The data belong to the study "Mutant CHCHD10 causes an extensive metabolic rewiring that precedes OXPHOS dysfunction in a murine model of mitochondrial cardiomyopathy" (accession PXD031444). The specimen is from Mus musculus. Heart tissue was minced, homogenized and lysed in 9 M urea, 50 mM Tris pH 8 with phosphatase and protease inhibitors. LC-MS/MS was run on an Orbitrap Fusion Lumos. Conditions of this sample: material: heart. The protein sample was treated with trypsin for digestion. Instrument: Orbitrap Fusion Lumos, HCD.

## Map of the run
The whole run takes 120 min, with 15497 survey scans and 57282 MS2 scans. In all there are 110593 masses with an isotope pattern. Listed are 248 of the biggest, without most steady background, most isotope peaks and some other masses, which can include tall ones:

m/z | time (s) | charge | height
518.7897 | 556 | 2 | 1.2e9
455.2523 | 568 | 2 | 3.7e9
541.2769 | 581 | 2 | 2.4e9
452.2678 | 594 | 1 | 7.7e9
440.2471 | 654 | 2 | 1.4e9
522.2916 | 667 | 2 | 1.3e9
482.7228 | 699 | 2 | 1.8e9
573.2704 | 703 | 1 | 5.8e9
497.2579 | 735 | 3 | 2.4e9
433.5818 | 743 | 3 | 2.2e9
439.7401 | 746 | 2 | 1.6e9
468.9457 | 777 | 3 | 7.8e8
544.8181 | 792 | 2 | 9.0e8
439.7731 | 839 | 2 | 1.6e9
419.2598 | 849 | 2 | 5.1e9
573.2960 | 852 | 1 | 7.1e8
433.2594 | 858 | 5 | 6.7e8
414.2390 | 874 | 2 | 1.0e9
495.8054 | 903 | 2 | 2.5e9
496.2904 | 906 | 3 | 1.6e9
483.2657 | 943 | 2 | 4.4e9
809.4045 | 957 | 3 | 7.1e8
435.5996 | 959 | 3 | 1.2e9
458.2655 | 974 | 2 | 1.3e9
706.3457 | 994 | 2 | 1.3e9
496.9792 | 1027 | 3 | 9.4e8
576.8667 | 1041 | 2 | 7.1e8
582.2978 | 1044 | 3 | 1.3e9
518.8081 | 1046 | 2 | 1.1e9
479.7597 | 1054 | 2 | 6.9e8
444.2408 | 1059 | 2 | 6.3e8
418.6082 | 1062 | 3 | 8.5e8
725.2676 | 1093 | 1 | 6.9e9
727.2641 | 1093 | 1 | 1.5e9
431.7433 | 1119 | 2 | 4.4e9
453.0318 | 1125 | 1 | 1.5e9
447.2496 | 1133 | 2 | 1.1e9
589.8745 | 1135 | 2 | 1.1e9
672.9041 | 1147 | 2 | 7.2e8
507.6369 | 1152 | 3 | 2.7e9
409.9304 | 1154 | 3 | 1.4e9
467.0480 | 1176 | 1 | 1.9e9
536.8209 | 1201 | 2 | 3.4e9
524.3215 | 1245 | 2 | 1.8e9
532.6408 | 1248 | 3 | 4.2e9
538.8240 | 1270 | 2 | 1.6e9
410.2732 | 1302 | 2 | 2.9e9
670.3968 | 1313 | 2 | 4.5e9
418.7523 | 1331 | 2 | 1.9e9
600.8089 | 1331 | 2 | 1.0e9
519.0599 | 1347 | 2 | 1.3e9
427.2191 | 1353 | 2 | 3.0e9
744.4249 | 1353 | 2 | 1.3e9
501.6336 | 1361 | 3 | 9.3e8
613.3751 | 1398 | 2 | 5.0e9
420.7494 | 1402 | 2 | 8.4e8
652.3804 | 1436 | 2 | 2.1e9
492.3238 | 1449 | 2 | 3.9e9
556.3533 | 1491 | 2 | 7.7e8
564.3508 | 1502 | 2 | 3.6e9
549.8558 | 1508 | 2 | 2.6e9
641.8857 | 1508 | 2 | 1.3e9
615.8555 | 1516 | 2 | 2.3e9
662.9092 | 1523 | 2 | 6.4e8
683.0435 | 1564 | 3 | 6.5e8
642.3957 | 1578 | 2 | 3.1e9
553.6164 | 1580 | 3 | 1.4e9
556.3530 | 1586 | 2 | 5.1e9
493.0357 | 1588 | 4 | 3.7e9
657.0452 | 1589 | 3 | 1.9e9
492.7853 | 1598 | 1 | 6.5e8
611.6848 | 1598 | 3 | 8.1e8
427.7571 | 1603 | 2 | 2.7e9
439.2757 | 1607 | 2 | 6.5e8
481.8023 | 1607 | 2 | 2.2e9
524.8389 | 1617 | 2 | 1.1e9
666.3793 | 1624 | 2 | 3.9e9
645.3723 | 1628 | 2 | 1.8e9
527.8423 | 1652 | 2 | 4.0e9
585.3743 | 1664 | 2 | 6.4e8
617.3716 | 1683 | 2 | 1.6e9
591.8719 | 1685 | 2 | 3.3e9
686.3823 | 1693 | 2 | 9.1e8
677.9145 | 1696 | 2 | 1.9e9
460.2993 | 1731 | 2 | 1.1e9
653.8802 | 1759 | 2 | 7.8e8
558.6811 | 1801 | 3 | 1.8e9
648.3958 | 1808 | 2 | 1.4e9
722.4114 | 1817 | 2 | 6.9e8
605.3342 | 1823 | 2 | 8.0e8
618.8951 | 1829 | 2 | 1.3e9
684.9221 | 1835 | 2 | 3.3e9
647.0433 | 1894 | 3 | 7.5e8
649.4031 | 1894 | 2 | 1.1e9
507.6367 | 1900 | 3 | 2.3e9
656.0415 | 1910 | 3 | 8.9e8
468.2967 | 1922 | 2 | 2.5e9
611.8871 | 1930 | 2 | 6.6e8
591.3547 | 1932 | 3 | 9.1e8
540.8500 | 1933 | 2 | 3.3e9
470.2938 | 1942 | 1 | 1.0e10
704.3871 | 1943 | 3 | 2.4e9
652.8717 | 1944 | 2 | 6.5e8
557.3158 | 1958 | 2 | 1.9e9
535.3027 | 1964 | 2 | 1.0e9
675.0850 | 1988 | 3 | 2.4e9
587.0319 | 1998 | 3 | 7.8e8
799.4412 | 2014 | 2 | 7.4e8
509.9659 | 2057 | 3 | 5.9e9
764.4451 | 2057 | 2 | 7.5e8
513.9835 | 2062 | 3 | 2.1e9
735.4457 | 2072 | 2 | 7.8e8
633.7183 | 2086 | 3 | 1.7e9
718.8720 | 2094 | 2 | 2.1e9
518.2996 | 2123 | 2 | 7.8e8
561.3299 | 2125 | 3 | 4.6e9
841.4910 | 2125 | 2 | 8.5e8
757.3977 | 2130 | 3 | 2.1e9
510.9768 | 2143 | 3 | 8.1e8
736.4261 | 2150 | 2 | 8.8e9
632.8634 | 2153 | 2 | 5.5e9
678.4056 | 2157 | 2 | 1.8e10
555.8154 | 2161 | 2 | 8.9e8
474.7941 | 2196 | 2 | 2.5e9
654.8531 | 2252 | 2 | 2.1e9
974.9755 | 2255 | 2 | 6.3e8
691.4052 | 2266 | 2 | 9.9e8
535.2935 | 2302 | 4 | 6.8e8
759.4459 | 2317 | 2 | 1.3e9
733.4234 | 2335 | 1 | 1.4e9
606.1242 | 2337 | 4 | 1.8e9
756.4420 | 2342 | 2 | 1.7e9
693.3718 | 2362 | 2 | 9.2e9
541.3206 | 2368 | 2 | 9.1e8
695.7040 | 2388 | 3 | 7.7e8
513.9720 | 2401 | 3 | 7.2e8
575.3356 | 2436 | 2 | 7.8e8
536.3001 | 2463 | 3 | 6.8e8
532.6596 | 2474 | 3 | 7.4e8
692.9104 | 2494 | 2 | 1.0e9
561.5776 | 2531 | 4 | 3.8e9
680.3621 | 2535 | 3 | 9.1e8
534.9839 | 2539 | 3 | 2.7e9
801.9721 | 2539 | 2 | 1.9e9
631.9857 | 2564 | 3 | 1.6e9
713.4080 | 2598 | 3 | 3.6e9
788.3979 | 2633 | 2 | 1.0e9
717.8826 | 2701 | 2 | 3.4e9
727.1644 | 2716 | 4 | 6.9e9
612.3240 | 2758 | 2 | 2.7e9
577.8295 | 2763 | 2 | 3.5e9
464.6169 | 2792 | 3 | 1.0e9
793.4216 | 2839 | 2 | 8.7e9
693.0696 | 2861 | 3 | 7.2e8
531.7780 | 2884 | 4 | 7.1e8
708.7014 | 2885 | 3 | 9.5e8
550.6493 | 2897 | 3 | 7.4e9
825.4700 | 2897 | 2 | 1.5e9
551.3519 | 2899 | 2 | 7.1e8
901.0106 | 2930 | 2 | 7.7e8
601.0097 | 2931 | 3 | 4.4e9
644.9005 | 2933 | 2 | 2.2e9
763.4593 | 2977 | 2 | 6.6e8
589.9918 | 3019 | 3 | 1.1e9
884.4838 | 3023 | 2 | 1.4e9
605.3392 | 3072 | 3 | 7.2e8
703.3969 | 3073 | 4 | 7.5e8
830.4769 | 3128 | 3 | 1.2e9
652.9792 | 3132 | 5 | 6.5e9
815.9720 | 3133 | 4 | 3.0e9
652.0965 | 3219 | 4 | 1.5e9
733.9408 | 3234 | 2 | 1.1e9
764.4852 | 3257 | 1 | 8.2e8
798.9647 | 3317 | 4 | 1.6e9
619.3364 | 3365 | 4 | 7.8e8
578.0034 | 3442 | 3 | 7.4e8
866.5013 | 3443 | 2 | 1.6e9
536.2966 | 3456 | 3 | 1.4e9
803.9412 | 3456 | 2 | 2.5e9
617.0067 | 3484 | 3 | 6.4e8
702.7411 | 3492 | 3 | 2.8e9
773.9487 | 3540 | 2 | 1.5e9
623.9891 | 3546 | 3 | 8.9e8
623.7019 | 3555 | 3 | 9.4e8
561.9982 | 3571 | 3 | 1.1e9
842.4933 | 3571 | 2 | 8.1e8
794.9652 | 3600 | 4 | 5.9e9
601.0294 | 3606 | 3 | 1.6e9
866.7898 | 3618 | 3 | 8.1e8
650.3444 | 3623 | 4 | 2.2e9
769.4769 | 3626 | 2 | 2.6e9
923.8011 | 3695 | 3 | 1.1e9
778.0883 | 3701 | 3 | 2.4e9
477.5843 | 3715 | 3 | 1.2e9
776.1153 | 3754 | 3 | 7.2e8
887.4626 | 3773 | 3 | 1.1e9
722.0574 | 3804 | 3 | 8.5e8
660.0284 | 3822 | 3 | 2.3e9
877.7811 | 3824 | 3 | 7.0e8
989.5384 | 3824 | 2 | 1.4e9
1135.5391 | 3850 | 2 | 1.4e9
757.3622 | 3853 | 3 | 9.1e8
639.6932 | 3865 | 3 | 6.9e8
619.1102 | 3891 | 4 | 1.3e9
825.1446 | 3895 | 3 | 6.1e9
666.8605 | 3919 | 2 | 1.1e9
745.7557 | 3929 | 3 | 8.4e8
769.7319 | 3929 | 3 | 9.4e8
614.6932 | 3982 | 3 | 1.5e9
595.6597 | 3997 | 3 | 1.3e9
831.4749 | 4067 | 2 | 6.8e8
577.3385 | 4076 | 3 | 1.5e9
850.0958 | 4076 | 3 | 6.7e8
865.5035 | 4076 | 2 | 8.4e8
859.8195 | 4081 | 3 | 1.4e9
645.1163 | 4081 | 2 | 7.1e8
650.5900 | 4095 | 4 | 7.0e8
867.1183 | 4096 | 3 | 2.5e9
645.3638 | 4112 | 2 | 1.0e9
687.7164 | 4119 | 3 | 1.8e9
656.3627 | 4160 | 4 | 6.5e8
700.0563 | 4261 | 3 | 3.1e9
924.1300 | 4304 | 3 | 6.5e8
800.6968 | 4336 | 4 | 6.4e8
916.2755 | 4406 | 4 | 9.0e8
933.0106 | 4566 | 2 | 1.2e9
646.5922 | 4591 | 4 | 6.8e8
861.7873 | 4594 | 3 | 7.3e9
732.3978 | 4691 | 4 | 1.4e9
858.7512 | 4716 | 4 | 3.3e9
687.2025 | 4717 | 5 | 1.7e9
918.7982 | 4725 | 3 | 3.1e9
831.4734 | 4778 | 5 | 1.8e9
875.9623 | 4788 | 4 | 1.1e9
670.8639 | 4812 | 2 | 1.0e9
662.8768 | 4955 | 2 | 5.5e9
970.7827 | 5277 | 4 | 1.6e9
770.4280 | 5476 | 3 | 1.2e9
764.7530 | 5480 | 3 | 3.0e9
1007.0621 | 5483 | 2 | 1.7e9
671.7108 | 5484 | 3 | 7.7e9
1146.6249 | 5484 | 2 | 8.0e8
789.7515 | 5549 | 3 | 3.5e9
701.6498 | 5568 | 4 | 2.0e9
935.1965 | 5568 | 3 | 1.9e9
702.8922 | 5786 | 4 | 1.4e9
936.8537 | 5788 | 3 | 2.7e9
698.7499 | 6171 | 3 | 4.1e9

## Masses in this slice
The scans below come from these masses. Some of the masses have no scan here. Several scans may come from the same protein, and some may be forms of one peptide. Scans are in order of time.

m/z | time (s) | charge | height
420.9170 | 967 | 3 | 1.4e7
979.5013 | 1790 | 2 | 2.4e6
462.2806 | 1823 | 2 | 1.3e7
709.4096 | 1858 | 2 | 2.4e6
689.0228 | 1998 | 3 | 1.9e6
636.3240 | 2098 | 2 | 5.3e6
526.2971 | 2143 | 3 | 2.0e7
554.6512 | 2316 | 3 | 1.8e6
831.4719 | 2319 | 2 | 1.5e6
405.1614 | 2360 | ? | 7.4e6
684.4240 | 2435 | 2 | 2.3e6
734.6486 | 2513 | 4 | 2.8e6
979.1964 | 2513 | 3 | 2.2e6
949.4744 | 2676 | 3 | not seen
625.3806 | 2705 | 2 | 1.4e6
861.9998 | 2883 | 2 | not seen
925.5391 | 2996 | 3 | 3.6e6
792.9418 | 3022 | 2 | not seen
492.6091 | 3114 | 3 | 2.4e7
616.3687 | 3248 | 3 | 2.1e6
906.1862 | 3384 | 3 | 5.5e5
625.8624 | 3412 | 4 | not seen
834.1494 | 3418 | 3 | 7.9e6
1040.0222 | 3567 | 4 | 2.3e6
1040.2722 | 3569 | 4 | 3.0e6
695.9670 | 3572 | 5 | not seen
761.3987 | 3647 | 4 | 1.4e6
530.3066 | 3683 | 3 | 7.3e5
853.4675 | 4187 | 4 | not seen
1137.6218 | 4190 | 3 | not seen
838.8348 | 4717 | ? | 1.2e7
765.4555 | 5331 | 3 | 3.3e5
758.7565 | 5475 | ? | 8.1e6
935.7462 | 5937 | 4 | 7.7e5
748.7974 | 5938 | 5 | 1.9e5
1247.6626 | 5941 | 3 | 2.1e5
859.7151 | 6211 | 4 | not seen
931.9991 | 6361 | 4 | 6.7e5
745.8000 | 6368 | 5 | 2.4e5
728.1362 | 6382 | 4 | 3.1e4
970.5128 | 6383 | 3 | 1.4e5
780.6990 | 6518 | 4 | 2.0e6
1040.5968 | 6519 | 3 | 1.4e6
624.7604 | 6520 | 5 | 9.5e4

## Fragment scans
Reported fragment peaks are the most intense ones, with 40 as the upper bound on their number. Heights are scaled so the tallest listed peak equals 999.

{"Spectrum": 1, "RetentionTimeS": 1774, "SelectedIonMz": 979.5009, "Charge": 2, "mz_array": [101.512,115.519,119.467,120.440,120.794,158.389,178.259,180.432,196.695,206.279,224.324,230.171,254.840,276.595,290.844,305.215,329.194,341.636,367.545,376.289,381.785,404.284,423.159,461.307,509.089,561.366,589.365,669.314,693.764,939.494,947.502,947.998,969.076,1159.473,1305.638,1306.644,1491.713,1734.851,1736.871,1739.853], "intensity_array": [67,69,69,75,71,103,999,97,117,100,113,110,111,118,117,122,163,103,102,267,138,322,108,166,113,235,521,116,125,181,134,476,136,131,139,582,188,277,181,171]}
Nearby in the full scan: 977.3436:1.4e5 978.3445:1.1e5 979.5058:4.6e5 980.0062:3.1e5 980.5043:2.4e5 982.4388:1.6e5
Leading candidate: [+304.2071]-VGQPGAAGPVSPM[+15.9949]C[+57.0215]PGR
Estimated probability: 0.90
Could also be: nothing close
Labelled peaks:
* 589.365 = b3
* 404.284 = b1
* 376.289 = a1
* 561.366 = a3
* 461.307 = b2
* 329.194 = y3
* 1305.638 = y14-CH4SO
* 947.502 = prec-CH4SO++
* 305.215 = cleaved tag
* 669.314 = y6-CH4SO

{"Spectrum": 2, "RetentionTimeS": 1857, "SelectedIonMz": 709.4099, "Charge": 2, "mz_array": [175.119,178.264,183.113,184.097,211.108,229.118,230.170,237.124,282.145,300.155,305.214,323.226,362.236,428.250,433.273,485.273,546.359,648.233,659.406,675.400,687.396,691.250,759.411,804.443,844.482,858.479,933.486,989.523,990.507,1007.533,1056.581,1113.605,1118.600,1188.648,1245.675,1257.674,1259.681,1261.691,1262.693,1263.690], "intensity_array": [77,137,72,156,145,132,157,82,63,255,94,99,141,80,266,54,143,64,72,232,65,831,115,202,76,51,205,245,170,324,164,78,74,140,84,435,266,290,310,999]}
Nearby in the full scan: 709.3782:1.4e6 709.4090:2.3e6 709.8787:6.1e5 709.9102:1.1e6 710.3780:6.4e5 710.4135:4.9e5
Leading candidate: [+304.2071]-GPTVGAGLGAGTR
Estimated probability: 0.90
Could also be: nothing close
Labelled peaks:
* 1056.581 = y12
* 362.236 = b1
* 759.411 = y9
* 305.214 = cleaved tag
* 175.119 = y1
* 844.482 = b7
* 659.406 = b4
* 858.479 = y10

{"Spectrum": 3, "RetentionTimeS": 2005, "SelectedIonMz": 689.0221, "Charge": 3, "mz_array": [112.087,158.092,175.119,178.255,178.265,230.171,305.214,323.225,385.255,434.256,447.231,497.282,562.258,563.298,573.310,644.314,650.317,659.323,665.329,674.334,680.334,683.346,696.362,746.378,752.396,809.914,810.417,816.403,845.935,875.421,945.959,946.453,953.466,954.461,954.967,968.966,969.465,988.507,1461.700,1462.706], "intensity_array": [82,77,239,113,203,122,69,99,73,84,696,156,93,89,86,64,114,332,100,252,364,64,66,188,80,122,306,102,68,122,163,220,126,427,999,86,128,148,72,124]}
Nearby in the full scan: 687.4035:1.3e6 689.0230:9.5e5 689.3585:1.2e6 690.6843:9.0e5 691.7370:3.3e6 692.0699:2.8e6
Leading candidate: [+304.2071]-EEQTERLEALDANSR
Estimated probability: 0.99
Could also be: nothing close
Labelled peaks:
* 447.231 = y4
* 674.334 = b3-NH3
* 175.119 = y1
* 746.378 = y7
* 988.507 = y9
* 809.914 = b11++
* 875.421 = y8
* 816.403 = y14++
* 562.258 = y5
* 563.298 = b2
* 434.256 = b1
* 112.087 = Imm-R-NH3
* 752.396 = b10++
* 158.092 = y1-NH3
* 305.214 = cleaved tag
* 683.346 = prec-NH3+++

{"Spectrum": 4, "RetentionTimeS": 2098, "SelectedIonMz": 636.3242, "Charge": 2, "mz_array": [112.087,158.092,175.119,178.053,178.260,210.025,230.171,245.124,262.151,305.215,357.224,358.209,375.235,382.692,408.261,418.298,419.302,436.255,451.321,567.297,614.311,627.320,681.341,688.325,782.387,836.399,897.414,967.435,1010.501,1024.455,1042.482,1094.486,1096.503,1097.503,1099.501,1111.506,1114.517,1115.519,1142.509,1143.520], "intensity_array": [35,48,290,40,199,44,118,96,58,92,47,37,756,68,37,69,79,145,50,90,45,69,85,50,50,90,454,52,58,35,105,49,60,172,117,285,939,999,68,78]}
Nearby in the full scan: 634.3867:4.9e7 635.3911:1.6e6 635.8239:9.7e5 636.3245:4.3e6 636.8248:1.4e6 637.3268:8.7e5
Leading candidate: [+304.2071]-MMNTDLSR
Estimated probability: 0.99
Could also be: nothing close
Labelled peaks:
* 375.235 = y3
* 897.414 = b5
* 175.119 = y1
* 436.255 = b1
* 245.124 = y2-NH3
* 305.215 = cleaved tag
* 836.399 = y7
* 567.297 = b2
* 681.341 = b3
* 627.320 = prec-H2O++
* 1010.501 = b6
* 262.151 = y2
* 688.325 = y6-NH3
* 782.387 = b4
* 158.092 = y1-NH3
* 357.224 = y3-H2O
* 358.209 = y3-NH3
* 408.261 = a1
* 112.087 = Imm-R-NH3

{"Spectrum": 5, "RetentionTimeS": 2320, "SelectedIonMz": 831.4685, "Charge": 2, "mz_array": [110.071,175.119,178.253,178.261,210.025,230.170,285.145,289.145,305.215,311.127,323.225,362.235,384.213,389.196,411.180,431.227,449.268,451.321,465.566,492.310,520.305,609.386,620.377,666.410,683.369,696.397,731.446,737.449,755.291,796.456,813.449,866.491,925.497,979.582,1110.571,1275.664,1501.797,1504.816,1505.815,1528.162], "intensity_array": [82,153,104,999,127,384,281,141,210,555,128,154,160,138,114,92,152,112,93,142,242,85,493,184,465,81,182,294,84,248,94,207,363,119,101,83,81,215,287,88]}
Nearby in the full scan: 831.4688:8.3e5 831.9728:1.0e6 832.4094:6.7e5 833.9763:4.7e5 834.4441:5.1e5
Leading candidate: [+304.2071]-GSAYLEAGGTK[+304.2071]
Estimated probability: 0.90
Could also be: nothing close
Labelled peaks:
* 683.369 = b4
* 925.497 = b6
* 737.449 = y5
* 796.456 = b5
* 520.305 = b3
* 305.215 = cleaved tag
* 866.491 = y6
* 666.410 = y4
* 362.235 = b1
* 449.268 = b2
* 492.310 = a3
* 979.582 = y7
* 451.321 = y1
* 1110.571 = b9
* 609.386 = y3

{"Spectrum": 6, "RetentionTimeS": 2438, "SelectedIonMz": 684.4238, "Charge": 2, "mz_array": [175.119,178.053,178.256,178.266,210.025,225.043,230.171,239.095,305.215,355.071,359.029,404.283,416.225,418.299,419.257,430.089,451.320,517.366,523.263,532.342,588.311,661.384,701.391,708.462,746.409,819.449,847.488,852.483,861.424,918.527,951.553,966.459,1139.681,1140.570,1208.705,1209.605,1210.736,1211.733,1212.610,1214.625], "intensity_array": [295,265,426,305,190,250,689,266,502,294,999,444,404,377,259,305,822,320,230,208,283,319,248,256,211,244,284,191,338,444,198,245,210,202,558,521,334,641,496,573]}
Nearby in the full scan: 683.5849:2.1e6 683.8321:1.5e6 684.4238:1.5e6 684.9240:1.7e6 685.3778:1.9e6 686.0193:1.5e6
Leading candidate: [+304.2071]-LVAEEAK[+304.2071]
Estimated probability: 0.85
Could also be: nothing close
Labelled peaks:
* 451.320 = y1
* 305.215 = cleaved tag
* 418.299 = b1
* 517.366 = b2

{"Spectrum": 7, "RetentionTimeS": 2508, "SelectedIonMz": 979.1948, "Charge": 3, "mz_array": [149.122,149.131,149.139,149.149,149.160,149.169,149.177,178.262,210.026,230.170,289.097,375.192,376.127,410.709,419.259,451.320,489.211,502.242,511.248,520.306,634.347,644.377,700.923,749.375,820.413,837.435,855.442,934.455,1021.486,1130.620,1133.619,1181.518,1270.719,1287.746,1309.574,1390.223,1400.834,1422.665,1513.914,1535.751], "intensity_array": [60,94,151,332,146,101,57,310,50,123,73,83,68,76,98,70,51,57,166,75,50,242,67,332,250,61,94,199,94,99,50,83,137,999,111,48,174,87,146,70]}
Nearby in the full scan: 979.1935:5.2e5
Leading candidate: [+304.2071]-NTNDANSC[+57.0215]QIIIPQNQVNRK[+304.2071]
Estimated probability: 0.99
Could also be: nothing close
Labelled peaks:
* 1287.746 = y8
* 749.375 = b4
* 820.413 = b5
* 644.377 = y8++
* 934.455 = b6
* 1400.834 = y9
* 1513.914 = y10
* 1270.719 = y8-NH3
* 1309.574 = b9
* 419.259 = b1
* 1021.486 = b7
* 1422.665 = b10
* 1181.518 = b8
* 520.306 = b2
* 289.097 = int. C[+57.0215]Q
* 1535.751 = b11
* 451.320 = y1
* 376.127 = int. SC[+57.0215]Q
* 700.923 = y9++
* 489.211 = int. SC[+57.0215]QI
* 634.347 = b3

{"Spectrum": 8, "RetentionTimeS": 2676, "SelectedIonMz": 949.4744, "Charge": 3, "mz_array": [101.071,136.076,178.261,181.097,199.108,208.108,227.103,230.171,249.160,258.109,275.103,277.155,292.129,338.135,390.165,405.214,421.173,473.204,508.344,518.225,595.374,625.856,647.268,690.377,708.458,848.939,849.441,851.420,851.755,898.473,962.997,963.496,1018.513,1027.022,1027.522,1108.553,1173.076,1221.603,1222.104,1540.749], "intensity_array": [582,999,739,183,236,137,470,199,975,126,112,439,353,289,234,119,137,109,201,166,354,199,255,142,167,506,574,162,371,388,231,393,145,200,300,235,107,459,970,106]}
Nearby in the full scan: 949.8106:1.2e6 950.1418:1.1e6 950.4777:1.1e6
Leading candidate: LYQPEYQEVSTEEQREEISGK[+304.2071]
Estimated probability: 0.99
Could also be: nothing close
Labelled peaks:
* 136.076 = Imm-Y
* 249.160 = a2
* 1222.104 = y18++ iso1
* 101.071 = Imm-Q
* 849.441 = y12++ iso1
* 848.939 = y12++
* 227.103 = int. PE
* 1221.603 = y18++
* 277.155 = b2
* 963.496 = y14++ iso1
* 898.473 = y13++
* 595.374 = y3
* 292.129 = int. YQ
* 1027.522 = y15++ iso1
* 647.268 = int. PEYQE
* 199.108 = int. PE-CO
* 1108.553 = y16++
* 390.165 = int. PEY
* 962.997 = y14++
* 508.344 = y2
* 1027.022 = y15++
* 625.856 = y8++
* 708.458 = y4
* 518.225 = int. YQPE
* 1018.513 = y15-NH3++
* 690.377 = y9++
* 421.173 = int. EYQ
* 258.109 = int. QE
* 405.214 = b3
* 1173.076 = y17++

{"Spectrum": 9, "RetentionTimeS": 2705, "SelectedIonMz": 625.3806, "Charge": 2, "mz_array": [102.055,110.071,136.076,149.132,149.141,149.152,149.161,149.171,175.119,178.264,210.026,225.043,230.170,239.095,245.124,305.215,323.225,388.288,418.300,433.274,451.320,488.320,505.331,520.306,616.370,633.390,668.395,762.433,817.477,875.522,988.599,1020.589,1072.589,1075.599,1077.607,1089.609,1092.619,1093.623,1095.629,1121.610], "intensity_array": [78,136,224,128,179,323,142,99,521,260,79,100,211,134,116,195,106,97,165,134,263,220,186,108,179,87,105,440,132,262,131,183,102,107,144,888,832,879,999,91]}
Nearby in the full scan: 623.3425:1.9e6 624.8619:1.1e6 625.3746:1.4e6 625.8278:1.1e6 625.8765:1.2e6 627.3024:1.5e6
Leading candidate: [+304.2071]-QSLEIISR
Estimated probability: 0.90
Could also be: nothing close
Labelled peaks:
* 175.119 = y1
* 762.433 = b4
* 875.522 = b5
* 488.320 = y4
* 305.215 = cleaved tag
* 616.370 = prec-H2O++
* 433.274 = b1
* 817.477 = y7
* 988.599 = b6
* 245.124 = y2-NH3
* 520.306 = b2
* 633.390 = b3
* 102.055 = Imm-E

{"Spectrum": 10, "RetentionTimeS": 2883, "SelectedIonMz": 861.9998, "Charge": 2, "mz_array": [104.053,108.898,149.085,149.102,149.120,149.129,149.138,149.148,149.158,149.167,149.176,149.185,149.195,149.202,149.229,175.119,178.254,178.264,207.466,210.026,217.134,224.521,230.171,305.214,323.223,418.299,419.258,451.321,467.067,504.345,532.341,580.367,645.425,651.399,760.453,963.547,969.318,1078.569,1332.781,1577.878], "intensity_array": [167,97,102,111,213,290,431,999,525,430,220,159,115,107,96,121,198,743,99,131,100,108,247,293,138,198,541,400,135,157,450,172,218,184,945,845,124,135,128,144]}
Leading candidate: [+304.2071]-NLIDPNTAEK[+304.2071]
Estimated probability: 0.99
Could also be: nothing close
Labelled peaks:
* 760.453 = b4
* 963.547 = y6
* 419.258 = b1
* 532.341 = b2
* 451.321 = y1
* 305.214 = cleaved tag
* 645.425 = b3
* 651.399 = y3
* 580.367 = y2
* 504.345 = a2
* 1078.569 = y7

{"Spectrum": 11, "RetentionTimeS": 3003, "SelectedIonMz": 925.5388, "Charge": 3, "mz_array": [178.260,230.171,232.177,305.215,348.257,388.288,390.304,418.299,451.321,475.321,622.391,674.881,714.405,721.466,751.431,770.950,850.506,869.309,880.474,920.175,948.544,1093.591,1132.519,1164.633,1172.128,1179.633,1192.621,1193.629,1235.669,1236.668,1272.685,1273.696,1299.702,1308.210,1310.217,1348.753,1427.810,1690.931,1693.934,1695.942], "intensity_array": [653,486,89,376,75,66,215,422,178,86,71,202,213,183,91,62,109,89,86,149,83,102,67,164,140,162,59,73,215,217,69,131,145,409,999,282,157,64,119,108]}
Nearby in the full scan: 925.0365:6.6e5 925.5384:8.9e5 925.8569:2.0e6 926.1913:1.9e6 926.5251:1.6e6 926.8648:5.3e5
Leading candidate: unknown

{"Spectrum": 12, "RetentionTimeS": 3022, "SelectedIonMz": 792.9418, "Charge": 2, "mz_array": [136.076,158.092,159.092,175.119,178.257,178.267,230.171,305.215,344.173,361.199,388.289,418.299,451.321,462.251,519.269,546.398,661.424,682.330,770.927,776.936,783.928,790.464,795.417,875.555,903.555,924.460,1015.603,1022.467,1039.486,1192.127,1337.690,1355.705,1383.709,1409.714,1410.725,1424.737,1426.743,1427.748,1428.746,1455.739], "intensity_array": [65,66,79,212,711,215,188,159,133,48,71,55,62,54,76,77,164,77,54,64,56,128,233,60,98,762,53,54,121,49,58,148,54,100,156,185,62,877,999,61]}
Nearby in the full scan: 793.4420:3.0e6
Leading candidate: [+304.2071]-KLDELYGTWR
Estimated probability: 0.60
Could also be: K[+304.2071]LDELYGTWR (0.35)
Too few site-determining ions to place the modification firmly.
Labelled peaks for the leading candidate:
* 924.460 = y7
* 795.417 = y6
* 175.119 = y1
* 661.424 = b3
* 305.215 = cleaved tag
* 344.173 = y2-NH3
* 790.464 = b4
* 1039.486 = y8
* 903.555 = b5
* 159.092 = Imm-W
* 682.330 = y5
* 546.398 = b2
* 519.269 = y4
* 158.092 = y1-NH3
* 136.076 = Imm-Y
* 875.555 = a5
* 783.928 = prec-H2O++
* 1022.467 = y8-NH3
* 462.251 = y3
* 361.199 = y2

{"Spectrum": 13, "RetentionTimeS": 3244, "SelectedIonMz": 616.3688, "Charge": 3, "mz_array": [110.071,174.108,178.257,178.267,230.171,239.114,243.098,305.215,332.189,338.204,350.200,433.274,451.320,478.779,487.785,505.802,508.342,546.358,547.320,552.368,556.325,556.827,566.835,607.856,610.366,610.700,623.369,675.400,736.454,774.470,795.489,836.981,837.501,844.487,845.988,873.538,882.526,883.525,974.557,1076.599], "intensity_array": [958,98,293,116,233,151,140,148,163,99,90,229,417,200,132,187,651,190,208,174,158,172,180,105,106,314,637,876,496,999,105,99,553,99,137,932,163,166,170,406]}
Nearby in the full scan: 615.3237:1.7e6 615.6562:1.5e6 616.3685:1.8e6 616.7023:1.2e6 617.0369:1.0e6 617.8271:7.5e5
Leading candidate: [+304.2071]-QLEVVHTLDGK[+304.2071]
Estimated probability: 0.99
Could also be: nothing close
Labelled peaks:
* 774.470 = b4
* 110.071 = Imm-H
* 873.538 = b5
* 675.400 = b3
* 508.342 = y2
* 623.369 = y3
* 837.501 = y5
* 736.454 = y4
* 451.320 = y1
* 433.274 = b1
* 547.320 = b7-H2O++
* 478.779 = y6-H2O++
* 546.358 = b2
* 505.802 = b6++
* 556.827 = b7++ iso1
* 974.557 = y6
* 556.325 = b7++
* 239.114 = int. HT
* 305.215 = cleaved tag
* 487.785 = y6++
* 610.366 = prec-H2O+++

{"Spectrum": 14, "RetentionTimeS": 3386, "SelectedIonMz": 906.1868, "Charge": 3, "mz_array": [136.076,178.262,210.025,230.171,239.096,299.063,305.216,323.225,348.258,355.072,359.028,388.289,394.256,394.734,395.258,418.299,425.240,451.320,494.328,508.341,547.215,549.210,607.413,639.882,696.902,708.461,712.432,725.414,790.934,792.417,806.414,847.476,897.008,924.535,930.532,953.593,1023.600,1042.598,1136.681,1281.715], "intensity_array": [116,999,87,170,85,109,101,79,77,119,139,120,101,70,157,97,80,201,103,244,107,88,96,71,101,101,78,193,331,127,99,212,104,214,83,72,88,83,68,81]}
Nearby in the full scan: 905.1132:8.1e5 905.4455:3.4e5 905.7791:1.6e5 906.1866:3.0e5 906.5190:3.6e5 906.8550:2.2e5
Leading candidate: [+304.2071]-ESK[+304.2071]PVENGMLVTDTVGK[+304.2071]
Estimated probability: 0.99
Could also be: nothing close
Labelled peaks:
* 790.934 = b9++
* 508.341 = y2
* 924.535 = y6
* 847.476 = b10++
* 451.320 = y1
* 725.414 = b8++
* 897.008 = b11++
* 696.902 = b7++
* 708.461 = y4
* 305.216 = cleaved tag
* 607.413 = y3
* 1023.600 = y7
* 953.593 = b3
* 639.882 = b6++
* 1136.681 = y8

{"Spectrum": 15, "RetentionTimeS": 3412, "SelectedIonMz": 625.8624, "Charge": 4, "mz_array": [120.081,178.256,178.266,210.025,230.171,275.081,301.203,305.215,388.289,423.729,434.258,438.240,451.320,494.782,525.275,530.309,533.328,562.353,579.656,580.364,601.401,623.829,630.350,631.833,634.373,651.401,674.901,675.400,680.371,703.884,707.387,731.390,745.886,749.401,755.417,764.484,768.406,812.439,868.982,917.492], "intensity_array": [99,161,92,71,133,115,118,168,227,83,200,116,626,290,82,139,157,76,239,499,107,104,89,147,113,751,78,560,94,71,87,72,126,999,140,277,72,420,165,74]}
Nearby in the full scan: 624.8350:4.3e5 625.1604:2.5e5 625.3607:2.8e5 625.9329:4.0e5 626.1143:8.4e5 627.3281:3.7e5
Leading candidate: [+304.2071]-EVTDPAK[+304.2071]C[+57.0215]NLLAEK[+304.2071]
Estimated probability: 0.99
Could also be: nothing close
Labelled peaks:
* 749.401 = b4
* 651.401 = y3
* 451.320 = y1
* 675.400 = b7++
* 580.364 = y2
* 812.439 = b9++
* 764.484 = y4
* 434.258 = b1
* 305.215 = cleaved tag
* 868.982 = b10++
* 533.328 = b2
* 755.417 = b8++
* 275.081 = int. C[+57.0215]N
* 634.373 = b3
* 601.401 = int. PAK[+304.2071]
* 707.387 = int. K[+304.2071]C[+57.0215]N
* 562.353 = y2-H2O
* 917.492 = b6
* 731.390 = b4-H2O

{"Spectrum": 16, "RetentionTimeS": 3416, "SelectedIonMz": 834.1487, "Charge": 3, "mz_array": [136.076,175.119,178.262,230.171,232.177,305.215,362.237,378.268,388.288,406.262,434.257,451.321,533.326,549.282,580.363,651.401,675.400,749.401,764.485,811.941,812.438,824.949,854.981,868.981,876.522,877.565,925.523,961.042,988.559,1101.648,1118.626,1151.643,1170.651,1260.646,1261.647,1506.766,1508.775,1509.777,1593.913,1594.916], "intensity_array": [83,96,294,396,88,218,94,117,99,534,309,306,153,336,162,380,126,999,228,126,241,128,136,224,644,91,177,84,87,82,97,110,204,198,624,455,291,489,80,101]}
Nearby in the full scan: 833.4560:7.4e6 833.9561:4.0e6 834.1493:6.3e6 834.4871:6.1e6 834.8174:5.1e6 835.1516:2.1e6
The same neutral mass as scan 15, in a different charge state and at about the same time. Shared peaks include that scan's b4, b7++, b9++, b10++, y1, y2, y3 and y4.
Leading candidate: [+304.2071]-EVTDPAK[+304.2071]C[+57.0215]NLLAEK[+304.2071]
Estimated probability: 0.99
Could also be: nothing close
Labelled peaks:
* 749.401 = b4
* 876.522 = y10++
* 406.262 = a1
* 651.401 = y3
* 434.257 = b1
* 451.321 = y1
* 812.438 = b9++
* 764.485 = y4
* 868.981 = b10++
* 305.215 = cleaved tag
* 925.523 = b11++
* 580.363 = y2
* 533.326 = b2
* 675.400 = b7++
* 1151.643 = y7
* 877.565 = y5
* 988.559 = int. PAK[+304.2071]C[+57.0215]NL
* 961.042 = b12++

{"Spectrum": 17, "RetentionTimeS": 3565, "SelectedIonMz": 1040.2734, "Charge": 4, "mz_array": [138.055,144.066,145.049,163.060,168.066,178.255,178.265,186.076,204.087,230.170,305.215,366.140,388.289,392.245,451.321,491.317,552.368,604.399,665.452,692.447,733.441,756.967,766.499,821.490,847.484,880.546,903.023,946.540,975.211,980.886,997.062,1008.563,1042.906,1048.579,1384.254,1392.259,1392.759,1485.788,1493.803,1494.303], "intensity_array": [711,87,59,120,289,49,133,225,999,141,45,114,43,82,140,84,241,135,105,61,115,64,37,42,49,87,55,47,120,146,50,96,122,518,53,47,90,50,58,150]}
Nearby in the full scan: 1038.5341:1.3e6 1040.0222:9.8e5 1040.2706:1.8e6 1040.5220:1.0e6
Leading candidate: [+304.2071]-SVLEN[+1216.4229]TTSYEEAK[+304.2071]NTLTK[+304.2071] with an M+1 precursor
Estimated probability: 0.90
Could also be: nothing close
Labelled peaks:
* 204.087 = HexNAc
* 138.055 = HexNAc fragment
* 1048.579 = Y1+++
* 168.066 = HexNAc-2H2O
* 552.368 = y2
* 186.076 = HexNAc-H2O
* 980.886 = Y0+++
* 451.321 = y1
* 604.399 = b3
* 733.441 = b4
* 366.140 = HexHexNAc
* 665.452 = y3
* 144.066 = HexNAc fragment
* 880.546 = y5
* 491.317 = b2
* 392.245 = b1
* 756.967 = y8++
* 692.447 = y7++
* 903.023 = y10++
* 997.062 = y12++
* 847.484 = b5
* 946.540 = y11++
* 305.215 = cleaved tag
* 821.490 = y9++
* 766.499 = y4

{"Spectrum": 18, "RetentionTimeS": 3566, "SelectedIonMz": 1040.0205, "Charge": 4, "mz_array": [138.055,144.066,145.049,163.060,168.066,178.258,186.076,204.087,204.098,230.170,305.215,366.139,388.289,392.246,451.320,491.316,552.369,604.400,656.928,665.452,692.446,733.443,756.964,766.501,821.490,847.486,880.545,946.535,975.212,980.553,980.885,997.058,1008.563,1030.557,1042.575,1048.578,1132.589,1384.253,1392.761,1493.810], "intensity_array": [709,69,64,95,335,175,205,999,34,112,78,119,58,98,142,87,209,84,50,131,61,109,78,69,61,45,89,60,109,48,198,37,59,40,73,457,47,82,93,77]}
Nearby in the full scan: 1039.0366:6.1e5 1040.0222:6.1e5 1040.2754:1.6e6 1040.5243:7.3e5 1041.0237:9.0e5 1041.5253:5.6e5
Leading candidate: [+304.2071]-SVLEN[+1216.4229]TTSYEEAK[+304.2071]NTLTK[+304.2071]
Estimated probability: 0.90
Could also be: nothing close
Labelled peaks:
* 204.087 = HexNAc
* 138.055 = HexNAc fragment
* 1048.578 = Y1+++
* 168.066 = HexNAc-2H2O
* 552.369 = y2
* 186.076 = HexNAc-H2O
* 980.885 = Y0+++
* 451.320 = y1
* 665.452 = y3
* 366.139 = HexHexNAc
* 733.443 = b4
* 392.246 = b1
* 880.545 = y5
* 491.316 = b2
* 604.400 = b3
* 305.215 = cleaved tag
* 756.964 = y8++
* 144.066 = HexNAc fragment
* 766.501 = y4
* 821.490 = y9++
* 692.446 = y7++
* 946.535 = y11++
* 656.928 = y6++
* 847.486 = b5
* 997.058 = y12++

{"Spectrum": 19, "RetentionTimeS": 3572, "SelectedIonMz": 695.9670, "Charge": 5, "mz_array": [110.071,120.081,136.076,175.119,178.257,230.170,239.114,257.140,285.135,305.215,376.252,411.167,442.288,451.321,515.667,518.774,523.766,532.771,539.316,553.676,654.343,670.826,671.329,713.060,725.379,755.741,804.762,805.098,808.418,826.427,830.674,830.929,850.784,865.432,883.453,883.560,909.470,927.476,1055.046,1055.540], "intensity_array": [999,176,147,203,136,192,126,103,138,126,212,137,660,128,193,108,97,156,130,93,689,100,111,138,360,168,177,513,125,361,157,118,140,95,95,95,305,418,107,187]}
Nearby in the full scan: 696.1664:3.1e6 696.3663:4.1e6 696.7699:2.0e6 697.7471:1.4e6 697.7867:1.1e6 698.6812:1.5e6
Leading candidate: [+304.2071]-AYDATTHFETTC[+57.0215]DDIK[+304.2071]DIYK[+304.2071]R
Estimated probability: 0.99
Could also be: nothing close
Labelled peaks:
* 110.071 = Imm-H
* 654.343 = b3
* 442.288 = y4++
* 927.476 = b6
* 826.427 = b5
* 725.379 = b4
* 909.470 = b6-H2O
* 376.252 = b1
* 175.119 = y1
* 804.762 = y14+++
* 120.081 = Imm-F
* 755.741 = y13+++
* 532.771 = b7++
* 136.076 = Imm-Y
* 285.135 = int. HF
* 539.316 = b2
* 305.215 = cleaved tag
* 239.114 = int. TH
* 808.418 = b5-H2O
* 671.329 = b9++ iso1
* 257.140 = int. HF-CO
* 670.826 = b9++
* 523.766 = b7-H2O++
* 553.676 = y8+++

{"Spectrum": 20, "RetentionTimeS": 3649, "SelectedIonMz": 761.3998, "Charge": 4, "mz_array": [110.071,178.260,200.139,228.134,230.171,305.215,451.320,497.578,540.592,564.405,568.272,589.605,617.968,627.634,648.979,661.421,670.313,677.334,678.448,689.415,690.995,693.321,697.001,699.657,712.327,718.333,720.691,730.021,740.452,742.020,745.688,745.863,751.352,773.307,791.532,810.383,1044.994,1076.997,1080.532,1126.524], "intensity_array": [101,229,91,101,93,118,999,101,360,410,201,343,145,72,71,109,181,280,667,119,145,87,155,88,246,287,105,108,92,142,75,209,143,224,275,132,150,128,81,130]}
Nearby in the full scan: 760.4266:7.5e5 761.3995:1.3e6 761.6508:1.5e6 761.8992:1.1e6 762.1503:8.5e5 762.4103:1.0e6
Leading candidate: none found

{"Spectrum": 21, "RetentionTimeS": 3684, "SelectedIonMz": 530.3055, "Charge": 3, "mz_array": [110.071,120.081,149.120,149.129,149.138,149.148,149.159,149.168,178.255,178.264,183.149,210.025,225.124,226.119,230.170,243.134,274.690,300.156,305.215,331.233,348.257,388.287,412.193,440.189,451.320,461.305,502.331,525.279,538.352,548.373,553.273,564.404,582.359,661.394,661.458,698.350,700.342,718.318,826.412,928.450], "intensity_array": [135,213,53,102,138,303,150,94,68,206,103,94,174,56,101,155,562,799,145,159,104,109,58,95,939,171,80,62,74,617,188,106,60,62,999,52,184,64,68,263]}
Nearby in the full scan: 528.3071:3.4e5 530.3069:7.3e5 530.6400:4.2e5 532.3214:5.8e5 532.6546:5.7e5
Leading candidate: SSQHLFLDLPK[+304.2071]
Estimated probability: 0.99
Could also be: nothing close
Labelled peaks:
* 661.458 = y3
* 451.320 = y1
* 548.373 = y2
* 274.690 = y2++
* 928.450 = b8
* 120.081 = Imm-F
* 553.273 = b5
* 700.342 = b6
* 331.233 = y3++
* 305.215 = cleaved tag
* 110.071 = Imm-H
* 440.189 = b4
* 525.279 = a5
* 412.193 = a4

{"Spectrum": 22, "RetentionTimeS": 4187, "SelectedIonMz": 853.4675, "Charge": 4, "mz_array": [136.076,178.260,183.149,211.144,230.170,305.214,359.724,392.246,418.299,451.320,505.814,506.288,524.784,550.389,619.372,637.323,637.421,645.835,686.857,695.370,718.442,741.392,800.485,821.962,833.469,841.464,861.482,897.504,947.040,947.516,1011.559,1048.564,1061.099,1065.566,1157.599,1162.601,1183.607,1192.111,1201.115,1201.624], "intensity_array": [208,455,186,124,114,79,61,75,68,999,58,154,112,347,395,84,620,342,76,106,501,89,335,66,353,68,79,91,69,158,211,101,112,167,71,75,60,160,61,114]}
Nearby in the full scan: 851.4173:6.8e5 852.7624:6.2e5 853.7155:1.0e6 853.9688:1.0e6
Leading candidate: [+304.2071]-SNLVDNTNQVEVLQRDPSSPLYSVK[+304.2071]
Estimated probability: 0.99
Could also be: nothing close
Labelled peaks:
* 451.320 = y1
* 637.421 = y3
* 718.442 = b4
* 619.372 = b3
* 833.469 = b5
* 550.389 = y2
* 800.485 = y4
* 1011.559 = y15++
* 136.076 = Imm-Y
* 183.149 = int. PL-CO
* 1065.566 = b16++
* 1192.111 = b19-H2O++
* 947.516 = b6
* 506.288 = b2
* 211.144 = int. PL
* 1201.624 = b19++ iso1
* 1061.099 = y16++
* 1048.564 = b7
* 897.504 = y13++
* 305.214 = cleaved tag
* 1162.601 = b8
* 392.246 = b1
* 1157.599 = b18++
* 947.040 = y14++
* 1201.115 = b19++
* 505.814 = y6++

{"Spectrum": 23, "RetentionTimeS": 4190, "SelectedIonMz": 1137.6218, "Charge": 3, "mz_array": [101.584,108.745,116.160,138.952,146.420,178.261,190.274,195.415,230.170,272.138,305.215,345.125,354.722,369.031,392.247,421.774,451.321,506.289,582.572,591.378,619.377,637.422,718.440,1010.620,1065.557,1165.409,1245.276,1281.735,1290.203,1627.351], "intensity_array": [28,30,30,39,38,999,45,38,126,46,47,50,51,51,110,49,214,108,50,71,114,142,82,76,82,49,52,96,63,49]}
The same neutral mass as scan 22, at another charge and at about the same time. The peaks in common include scan 22's b1, b2, b3, b4, b16++, y1 and y3.
Leading candidate: [+304.2071]-SNLVDNTNQVEVLQRDPSSPLYSVK[+304.2071]
Estimated probability: 0.90
Could also be: nothing close
Labelled peaks:
* 451.321 = y1
* 637.422 = y3
* 619.377 = b3
* 392.247 = b1
* 506.289 = b2
* 1281.735 = y9
* 1065.557 = b16++
* 718.440 = b4
* 1010.620 = y6
* 591.378 = a3
* 305.215 = cleaved tag

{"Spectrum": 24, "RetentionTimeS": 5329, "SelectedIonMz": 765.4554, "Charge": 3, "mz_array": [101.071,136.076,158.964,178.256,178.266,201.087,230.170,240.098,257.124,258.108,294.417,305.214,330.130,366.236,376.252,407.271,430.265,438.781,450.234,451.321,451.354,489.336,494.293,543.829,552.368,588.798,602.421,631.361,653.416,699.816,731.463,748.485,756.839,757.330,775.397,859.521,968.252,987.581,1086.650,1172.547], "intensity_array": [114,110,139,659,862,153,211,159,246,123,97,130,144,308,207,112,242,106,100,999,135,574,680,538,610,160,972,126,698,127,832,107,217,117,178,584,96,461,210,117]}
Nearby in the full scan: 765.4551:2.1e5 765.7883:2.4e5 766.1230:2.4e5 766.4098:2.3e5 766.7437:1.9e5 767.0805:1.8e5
Leading candidate: [+304.2071]-AILEQQVLAEELTTK[+304.2071]
Estimated probability: 0.99
Could also be: nothing close
Labelled peaks:
* 451.321 = y1
* 602.421 = b3
* 731.463 = b4
* 653.416 = y3
* 552.368 = y2
* 859.521 = b5
* 489.336 = b2
* 987.581 = b6
* 257.124 = int. QQ
* 1086.650 = b7
* 376.252 = b1
* 240.098 = int. EQ-H2O
* 201.087 = int. AE
* 330.130 = int. AEE
* 305.214 = cleaved tag
* 258.108 = int. EQ
* 101.071 = Imm-Q
* 748.485 = y4-H2O

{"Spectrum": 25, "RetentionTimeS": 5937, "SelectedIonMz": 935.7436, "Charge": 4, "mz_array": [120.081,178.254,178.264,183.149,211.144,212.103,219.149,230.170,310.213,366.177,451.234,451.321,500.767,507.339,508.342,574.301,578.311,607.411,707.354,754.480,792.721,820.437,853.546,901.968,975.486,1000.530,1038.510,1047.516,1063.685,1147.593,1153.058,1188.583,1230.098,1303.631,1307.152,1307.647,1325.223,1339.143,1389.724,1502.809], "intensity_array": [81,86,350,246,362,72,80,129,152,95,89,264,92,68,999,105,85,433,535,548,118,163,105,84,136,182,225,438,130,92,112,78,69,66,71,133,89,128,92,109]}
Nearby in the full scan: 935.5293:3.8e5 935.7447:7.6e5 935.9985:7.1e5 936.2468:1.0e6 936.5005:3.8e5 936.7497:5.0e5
Leading candidate: [+304.2071]-GSEEPPVFLEIHYM[+15.9949]GSPNATEAPLVFVGK[+304.2071]
Estimated probability: 0.99
Could also be: nothing close
Labelled peaks:
* 508.342 = y2
* 754.480 = y4
* 707.354 = b4
* 1047.516 = b16++
* 607.411 = y3
* 211.144 = int. PL
* 451.321 = y1
* 183.149 = int. PL-CO
* 1038.510 = b16-H2O++
* 1000.530 = b7
* 820.437 = b12++
* 310.213 = int. PLV
* 975.486 = b14++
* 1063.685 = y7
* 1339.143 = b22++
* 1153.058 = b18++
* 1502.809 = b11
* 853.546 = y5
* 1147.593 = b8
* 1389.724 = b10
* 578.311 = b3
* 901.968 = b13++
* 120.081 = Imm-F
* 1188.583 = b19++
* 212.103 = int. PN
* 1230.098 = b20-H2O++
* 1303.631 = b21++

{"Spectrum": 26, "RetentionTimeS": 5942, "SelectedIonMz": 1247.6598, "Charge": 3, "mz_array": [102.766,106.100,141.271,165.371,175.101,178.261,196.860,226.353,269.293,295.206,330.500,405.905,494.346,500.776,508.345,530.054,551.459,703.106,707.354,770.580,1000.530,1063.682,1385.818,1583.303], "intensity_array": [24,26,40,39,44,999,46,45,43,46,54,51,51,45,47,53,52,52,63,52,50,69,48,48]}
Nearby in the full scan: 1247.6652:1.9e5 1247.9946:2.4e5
Leading candidate: [+304.2071]-GSEEPPVFLEIHYM[+15.9949]GSPNATEAPLVFVGK[+304.2071] with an M+1 precursor
Estimated probability: 0.45
Could also be: [+304.2071]-GSEEPPVFLEIH[+15.9949]YMGSPNATEAPLVFVGK[+304.2071] with an M+1 precursor (0.05); [+304.2071]-GSEEPPVFLEIHYMGSP[+15.9949]NATEAPLVFVGK[+304.2071] with an M+1 precursor (0.05)
Too few site-determining ions to place the modification firmly.
Labelled peaks for the leading candidate:
* 1063.682 = y7
* 707.354 = b4
* 1000.530 = b7
* 508.345 = y2

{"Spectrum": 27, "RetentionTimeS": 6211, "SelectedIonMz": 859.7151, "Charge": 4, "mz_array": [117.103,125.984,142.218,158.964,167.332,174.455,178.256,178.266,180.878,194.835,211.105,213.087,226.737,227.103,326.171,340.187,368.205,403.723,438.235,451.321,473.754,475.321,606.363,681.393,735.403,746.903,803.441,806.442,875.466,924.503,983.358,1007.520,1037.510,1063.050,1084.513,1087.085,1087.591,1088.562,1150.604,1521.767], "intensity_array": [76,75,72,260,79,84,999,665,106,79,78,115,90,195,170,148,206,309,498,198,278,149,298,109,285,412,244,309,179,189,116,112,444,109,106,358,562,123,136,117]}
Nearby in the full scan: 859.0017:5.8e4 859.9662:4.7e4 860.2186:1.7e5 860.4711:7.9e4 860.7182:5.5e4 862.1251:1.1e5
Leading candidate: [+304.2071]-AVMEAC[+57.0215]ALLPDLEILPSGDRTEIGEK[+304.2071]
Estimated probability: 0.90
Could also be: nothing close
Labelled peaks:
* 1087.591 = y17++ iso1
* 1037.510 = b7
* 746.903 = y11++
* 1087.085 = y17++
* 806.442 = b5
* 606.363 = b3
* 735.403 = b4
* 803.441 = y12++
* 451.321 = y1
* 924.503 = y14++
* 326.171 = int. LPD
* 475.321 = b2
* 1150.604 = b8

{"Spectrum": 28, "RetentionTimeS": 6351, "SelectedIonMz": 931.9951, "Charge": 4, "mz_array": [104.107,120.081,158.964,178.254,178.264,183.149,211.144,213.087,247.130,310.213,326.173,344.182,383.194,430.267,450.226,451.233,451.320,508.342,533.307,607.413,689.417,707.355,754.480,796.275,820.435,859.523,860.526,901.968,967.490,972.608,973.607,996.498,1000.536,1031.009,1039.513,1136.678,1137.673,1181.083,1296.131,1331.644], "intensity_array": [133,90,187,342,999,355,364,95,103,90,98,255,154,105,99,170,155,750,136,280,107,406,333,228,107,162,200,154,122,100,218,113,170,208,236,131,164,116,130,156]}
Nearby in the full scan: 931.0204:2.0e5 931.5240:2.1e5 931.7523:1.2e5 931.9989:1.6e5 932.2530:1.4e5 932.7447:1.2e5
Relative to scan 25, the neutral mass is about 14.99 Da lighter. Recurring here: that scan's b4, b7, b12++, b13++, y1, y2, y3 and y4. Shifted by that mass, divided by the ion's charge: scan 25's b19++ to 1181.083, b21++ to 1296.131, b22++ to 1331.644.
Leading candidate: [+304.2071]-GSEEPPVFLEIHYMGSPN[+0.9840]ATEAPLVFVGK[+304.2071]
Estimated probability: 0.75
Could also be: nothing close
Labelled peaks:
* 508.342 = y2
* 707.355 = b4
* 754.480 = y4
* 607.413 = y3
* 1039.513 = b16++
* 1000.536 = b7
* 1331.644 = b22++
* 451.320 = y1
* 901.968 = b13++
* 1296.131 = b21++
* 967.490 = b14++
* 1181.083 = b19++
* 820.435 = b12++
* 120.081 = Imm-F
* 310.213 = int. PLV

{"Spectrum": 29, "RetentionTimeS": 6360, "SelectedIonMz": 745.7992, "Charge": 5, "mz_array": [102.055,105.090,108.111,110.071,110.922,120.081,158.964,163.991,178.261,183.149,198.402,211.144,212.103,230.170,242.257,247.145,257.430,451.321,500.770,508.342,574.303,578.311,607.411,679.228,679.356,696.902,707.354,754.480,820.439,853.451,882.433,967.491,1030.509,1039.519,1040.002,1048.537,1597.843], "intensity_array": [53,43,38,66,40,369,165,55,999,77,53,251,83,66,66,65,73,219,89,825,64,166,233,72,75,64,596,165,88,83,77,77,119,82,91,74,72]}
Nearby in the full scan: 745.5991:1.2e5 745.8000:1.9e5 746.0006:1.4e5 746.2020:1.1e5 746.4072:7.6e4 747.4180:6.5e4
Leading candidate: [+304.2071]-GSEEPPVFLEIHYMGSPNATEAPLVFVGK[+304.2071] with an M+1 precursor
Estimated probability: 0.85
Could also be: nothing close
Labelled peaks:
* 508.342 = y2
* 707.354 = b4
* 120.081 = Imm-F
* 211.144 = int. PL
* 607.411 = y3
* 451.321 = y1
* 578.311 = b3
* 754.480 = y4
* 1030.509 = b16-H2O++
* 820.439 = b12++
* 212.103 = int. PN
* 1039.519 = b16++
* 183.149 = int. PL-CO
* 967.491 = b14++
* 679.356 = a4
* 110.071 = Imm-H
* 247.145 = int. VF
* 102.055 = Imm-E

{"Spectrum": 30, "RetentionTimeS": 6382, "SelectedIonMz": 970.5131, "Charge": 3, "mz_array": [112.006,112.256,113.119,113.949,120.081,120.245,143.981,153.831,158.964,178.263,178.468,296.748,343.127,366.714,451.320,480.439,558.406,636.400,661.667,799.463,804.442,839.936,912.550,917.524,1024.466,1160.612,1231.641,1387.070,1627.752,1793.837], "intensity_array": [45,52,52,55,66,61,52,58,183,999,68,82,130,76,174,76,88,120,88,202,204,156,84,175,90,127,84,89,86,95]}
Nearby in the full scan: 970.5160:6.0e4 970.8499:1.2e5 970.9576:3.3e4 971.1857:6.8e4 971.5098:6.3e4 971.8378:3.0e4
Leading candidate: [+304.2071]-EIQEIQDFSGNLGDFIYGQK[+304.2071]
Estimated probability: 0.90
Could also be: nothing close
Labelled peaks:
* 804.442 = b4
* 799.463 = y4
* 917.524 = b5
* 451.320 = y1
* 1160.612 = b7
* 636.400 = y3
* 912.550 = y5
* 120.081 = Imm-F

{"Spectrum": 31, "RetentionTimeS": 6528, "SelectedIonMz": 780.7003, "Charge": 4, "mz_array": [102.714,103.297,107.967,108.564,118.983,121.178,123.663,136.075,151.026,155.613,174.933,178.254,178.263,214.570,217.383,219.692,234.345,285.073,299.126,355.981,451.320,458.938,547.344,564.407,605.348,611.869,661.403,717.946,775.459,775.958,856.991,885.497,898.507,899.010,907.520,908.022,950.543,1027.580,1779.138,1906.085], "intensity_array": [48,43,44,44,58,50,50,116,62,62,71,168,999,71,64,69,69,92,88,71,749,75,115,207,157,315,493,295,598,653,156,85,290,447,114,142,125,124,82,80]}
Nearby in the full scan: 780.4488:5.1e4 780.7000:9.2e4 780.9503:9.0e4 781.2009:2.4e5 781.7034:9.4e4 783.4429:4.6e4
Leading candidate: [+304.2071]-K[+304.2071]LGADEVIDYTLGSVEEQLK[+304.2071]
Estimated probability: 0.99
Could also be: nothing close
Labelled peaks:
* 451.320 = y1
* 775.958 = b9++ iso1
* 775.459 = b9++
* 661.403 = b7++
* 899.010 = b11-NH3++
* 611.869 = b6++
* 717.946 = b8++
* 898.507 = b11-H2O++
* 564.407 = y2
* 856.991 = b10++
* 908.022 = b11++ iso1
* 950.543 = y5
* 1027.580 = b14-NH3++
* 136.075 = Imm-Y
* 547.344 = b5++
* 907.520 = b11++

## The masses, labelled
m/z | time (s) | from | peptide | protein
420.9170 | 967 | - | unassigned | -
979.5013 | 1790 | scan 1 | [+304.2071]-VGQPGAAGPVSPM[+15.9949]C[+57.0215]PGR | Ahsg
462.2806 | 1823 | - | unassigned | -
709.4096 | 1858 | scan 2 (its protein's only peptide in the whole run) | [+304.2071]-GPTVGAGLGAGTR | Fitm1 (rests on one peptide)
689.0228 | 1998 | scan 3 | [+304.2071]-EEQTERLEALDANSR | Clta
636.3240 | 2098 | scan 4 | [+304.2071]-MMNTDLSR | Rpl4
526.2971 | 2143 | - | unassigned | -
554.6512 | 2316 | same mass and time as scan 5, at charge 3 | [+304.2071]-GSAYLEAGGTK[+304.2071] | Exosc6
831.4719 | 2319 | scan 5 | [+304.2071]-GSAYLEAGGTK[+304.2071] | Exosc6
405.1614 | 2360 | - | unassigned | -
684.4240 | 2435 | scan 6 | [+304.2071]-LVAEEAK[+304.2071] | Mcl1
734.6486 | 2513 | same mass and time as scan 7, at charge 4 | [+304.2071]-NTNDANSC[+57.0215]QIIIPQNQVNRK[+304.2071] | Gdi2 (or a close relative)
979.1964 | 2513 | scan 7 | [+304.2071]-NTNDANSC[+57.0215]QIIIPQNQVNRK[+304.2071] | Gdi2 (or a close relative)
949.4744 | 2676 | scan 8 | LYQPEYQEVSTEEQREEISGK[+304.2071] | Hyou1
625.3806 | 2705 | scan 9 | [+304.2071]-QSLEIISR | Mcl1 (or a close relative)
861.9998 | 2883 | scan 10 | [+304.2071]-NLIDPNTAEK[+304.2071] | Macf1
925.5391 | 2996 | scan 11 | unassigned | -
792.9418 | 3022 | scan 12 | [+304.2071]-KLDELYGTWR (site uncertain) | Rpl4
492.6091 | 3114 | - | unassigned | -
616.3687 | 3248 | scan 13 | [+304.2071]-QLEVVHTLDGK[+304.2071] | Ufl1
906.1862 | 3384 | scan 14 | [+304.2071]-ESK[+304.2071]PVENGMLVTDTVGK[+304.2071] | Abcc1
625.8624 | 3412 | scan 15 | [+304.2071]-EVTDPAK[+304.2071]C[+57.0215]NLLAEK[+304.2071] | Ahsg
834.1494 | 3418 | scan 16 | [+304.2071]-EVTDPAK[+304.2071]C[+57.0215]NLLAEK[+304.2071] | Ahsg
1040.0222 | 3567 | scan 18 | [+304.2071]-SVLEN[+1216.4229]TTSYEEAK[+304.2071]NTLTK[+304.2071] | Asah1
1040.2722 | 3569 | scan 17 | [+304.2071]-SVLEN[+1216.4229]TTSYEEAK[+304.2071]NTLTK[+304.2071] with an M+1 precursor | Asah1
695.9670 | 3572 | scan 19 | [+304.2071]-AYDATTHFETTC[+57.0215]DDIK[+304.2071]DIYK[+304.2071]R | Gdi2
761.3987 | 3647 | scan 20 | unassigned | -
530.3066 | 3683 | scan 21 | SSQHLFLDLPK[+304.2071] | Mars1
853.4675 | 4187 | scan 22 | [+304.2071]-SNLVDNTNQVEVLQRDPSSPLYSVK[+304.2071] | Ddx19a
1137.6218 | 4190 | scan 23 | [+304.2071]-SNLVDNTNQVEVLQRDPSSPLYSVK[+304.2071] | Ddx19a
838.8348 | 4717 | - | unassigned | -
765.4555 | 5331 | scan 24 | [+304.2071]-AILEQQVLAEELTTK[+304.2071] | Macf1
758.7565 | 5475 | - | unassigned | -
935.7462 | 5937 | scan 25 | [+304.2071]-GSEEPPVFLEIHYM[+15.9949]GSPNATEAPLVFVGK[+304.2071] | Lap3
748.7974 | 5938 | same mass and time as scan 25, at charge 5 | [+304.2071]-GSEEPPVFLEIHYM[+15.9949]GSPNATEAPLVFVGK[+304.2071] | Lap3
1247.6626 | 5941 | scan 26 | [+304.2071]-GSEEPPVFLEIHYM[+15.9949]GSPNATEAPLVFVGK[+304.2071] with an M+1 precursor (only a guess) | Lap3, if the peptide is right
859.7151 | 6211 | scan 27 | [+304.2071]-AVMEAC[+57.0215]ALLPDLEILPSGDRTEIGEK[+304.2071] | Abcc1
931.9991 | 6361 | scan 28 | [+304.2071]-GSEEPPVFLEIHYMGSPN[+0.9840]ATEAPLVFVGK[+304.2071] (uncertain) | Lap3, if the peptide is right
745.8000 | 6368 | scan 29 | [+304.2071]-GSEEPPVFLEIHYMGSPNATEAPLVFVGK[+304.2071] with an M+1 precursor | Lap3
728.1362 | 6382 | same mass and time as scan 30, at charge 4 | [+304.2071]-EIQEIQDFSGNLGDFIYGQK[+304.2071] | Macf1
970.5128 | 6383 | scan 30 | [+304.2071]-EIQEIQDFSGNLGDFIYGQK[+304.2071] | Macf1
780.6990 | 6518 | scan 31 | [+304.2071]-K[+304.2071]LGADEVIDYTLGSVEEQLK[+304.2071] | Rtn4ip1
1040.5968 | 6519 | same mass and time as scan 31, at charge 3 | [+304.2071]-K[+304.2071]LGADEVIDYTLGSVEEQLK[+304.2071] | Rtn4ip1
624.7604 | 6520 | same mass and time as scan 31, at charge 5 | [+304.2071]-K[+304.2071]LGADEVIDYTLGSVEEQLK[+304.2071] | Rtn4ip1

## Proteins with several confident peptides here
- Scans 1, 15 and 16: 2 peptides of Alpha-2-HS-glycoprotein (Ahsg, P29699). These scans cover residues 212-225 and 323-339 of its 345 residues.
- Scans 4 and 12: 2 peptides of Large ribosomal subunit protein uL4 (Rpl4, Q9D8E6). These scans cover residues 259-268 and 284-291 of its 419 residues.
- Scans 6 and 9: 2 peptides of Induced myeloid leukemia cell differentiation protein Mcl-1 homolog (Mcl1, P97287). These scans cover residues 33-39 and 158-165 of its 331 residues. 1 of the peptides could also come from a close relative.
- Scans 7 and 19: 2 peptides of Rab GDP dissociation inhibitor beta (Gdi2, Q61598). These scans cover residues 310-329 and 403-423 of its 445 residues. 1 of the peptides could also come from a close relative.
- Scans 10, 24 and 30: 3 peptides of Microtubule-actin cross-linking factor 1, isoforms 1/2/3/4 (Macf1, Q9QXZ0). These scans cover residues 1463-1477, 1703-1712 and 2563-2582 of its 7354 residues.
- Scans 14 and 27: 2 peptides of Multidrug resistance-associated protein 1 (Abcc1, O35379). These scans cover residues 739-764 and 889-905 of its 1528 residues.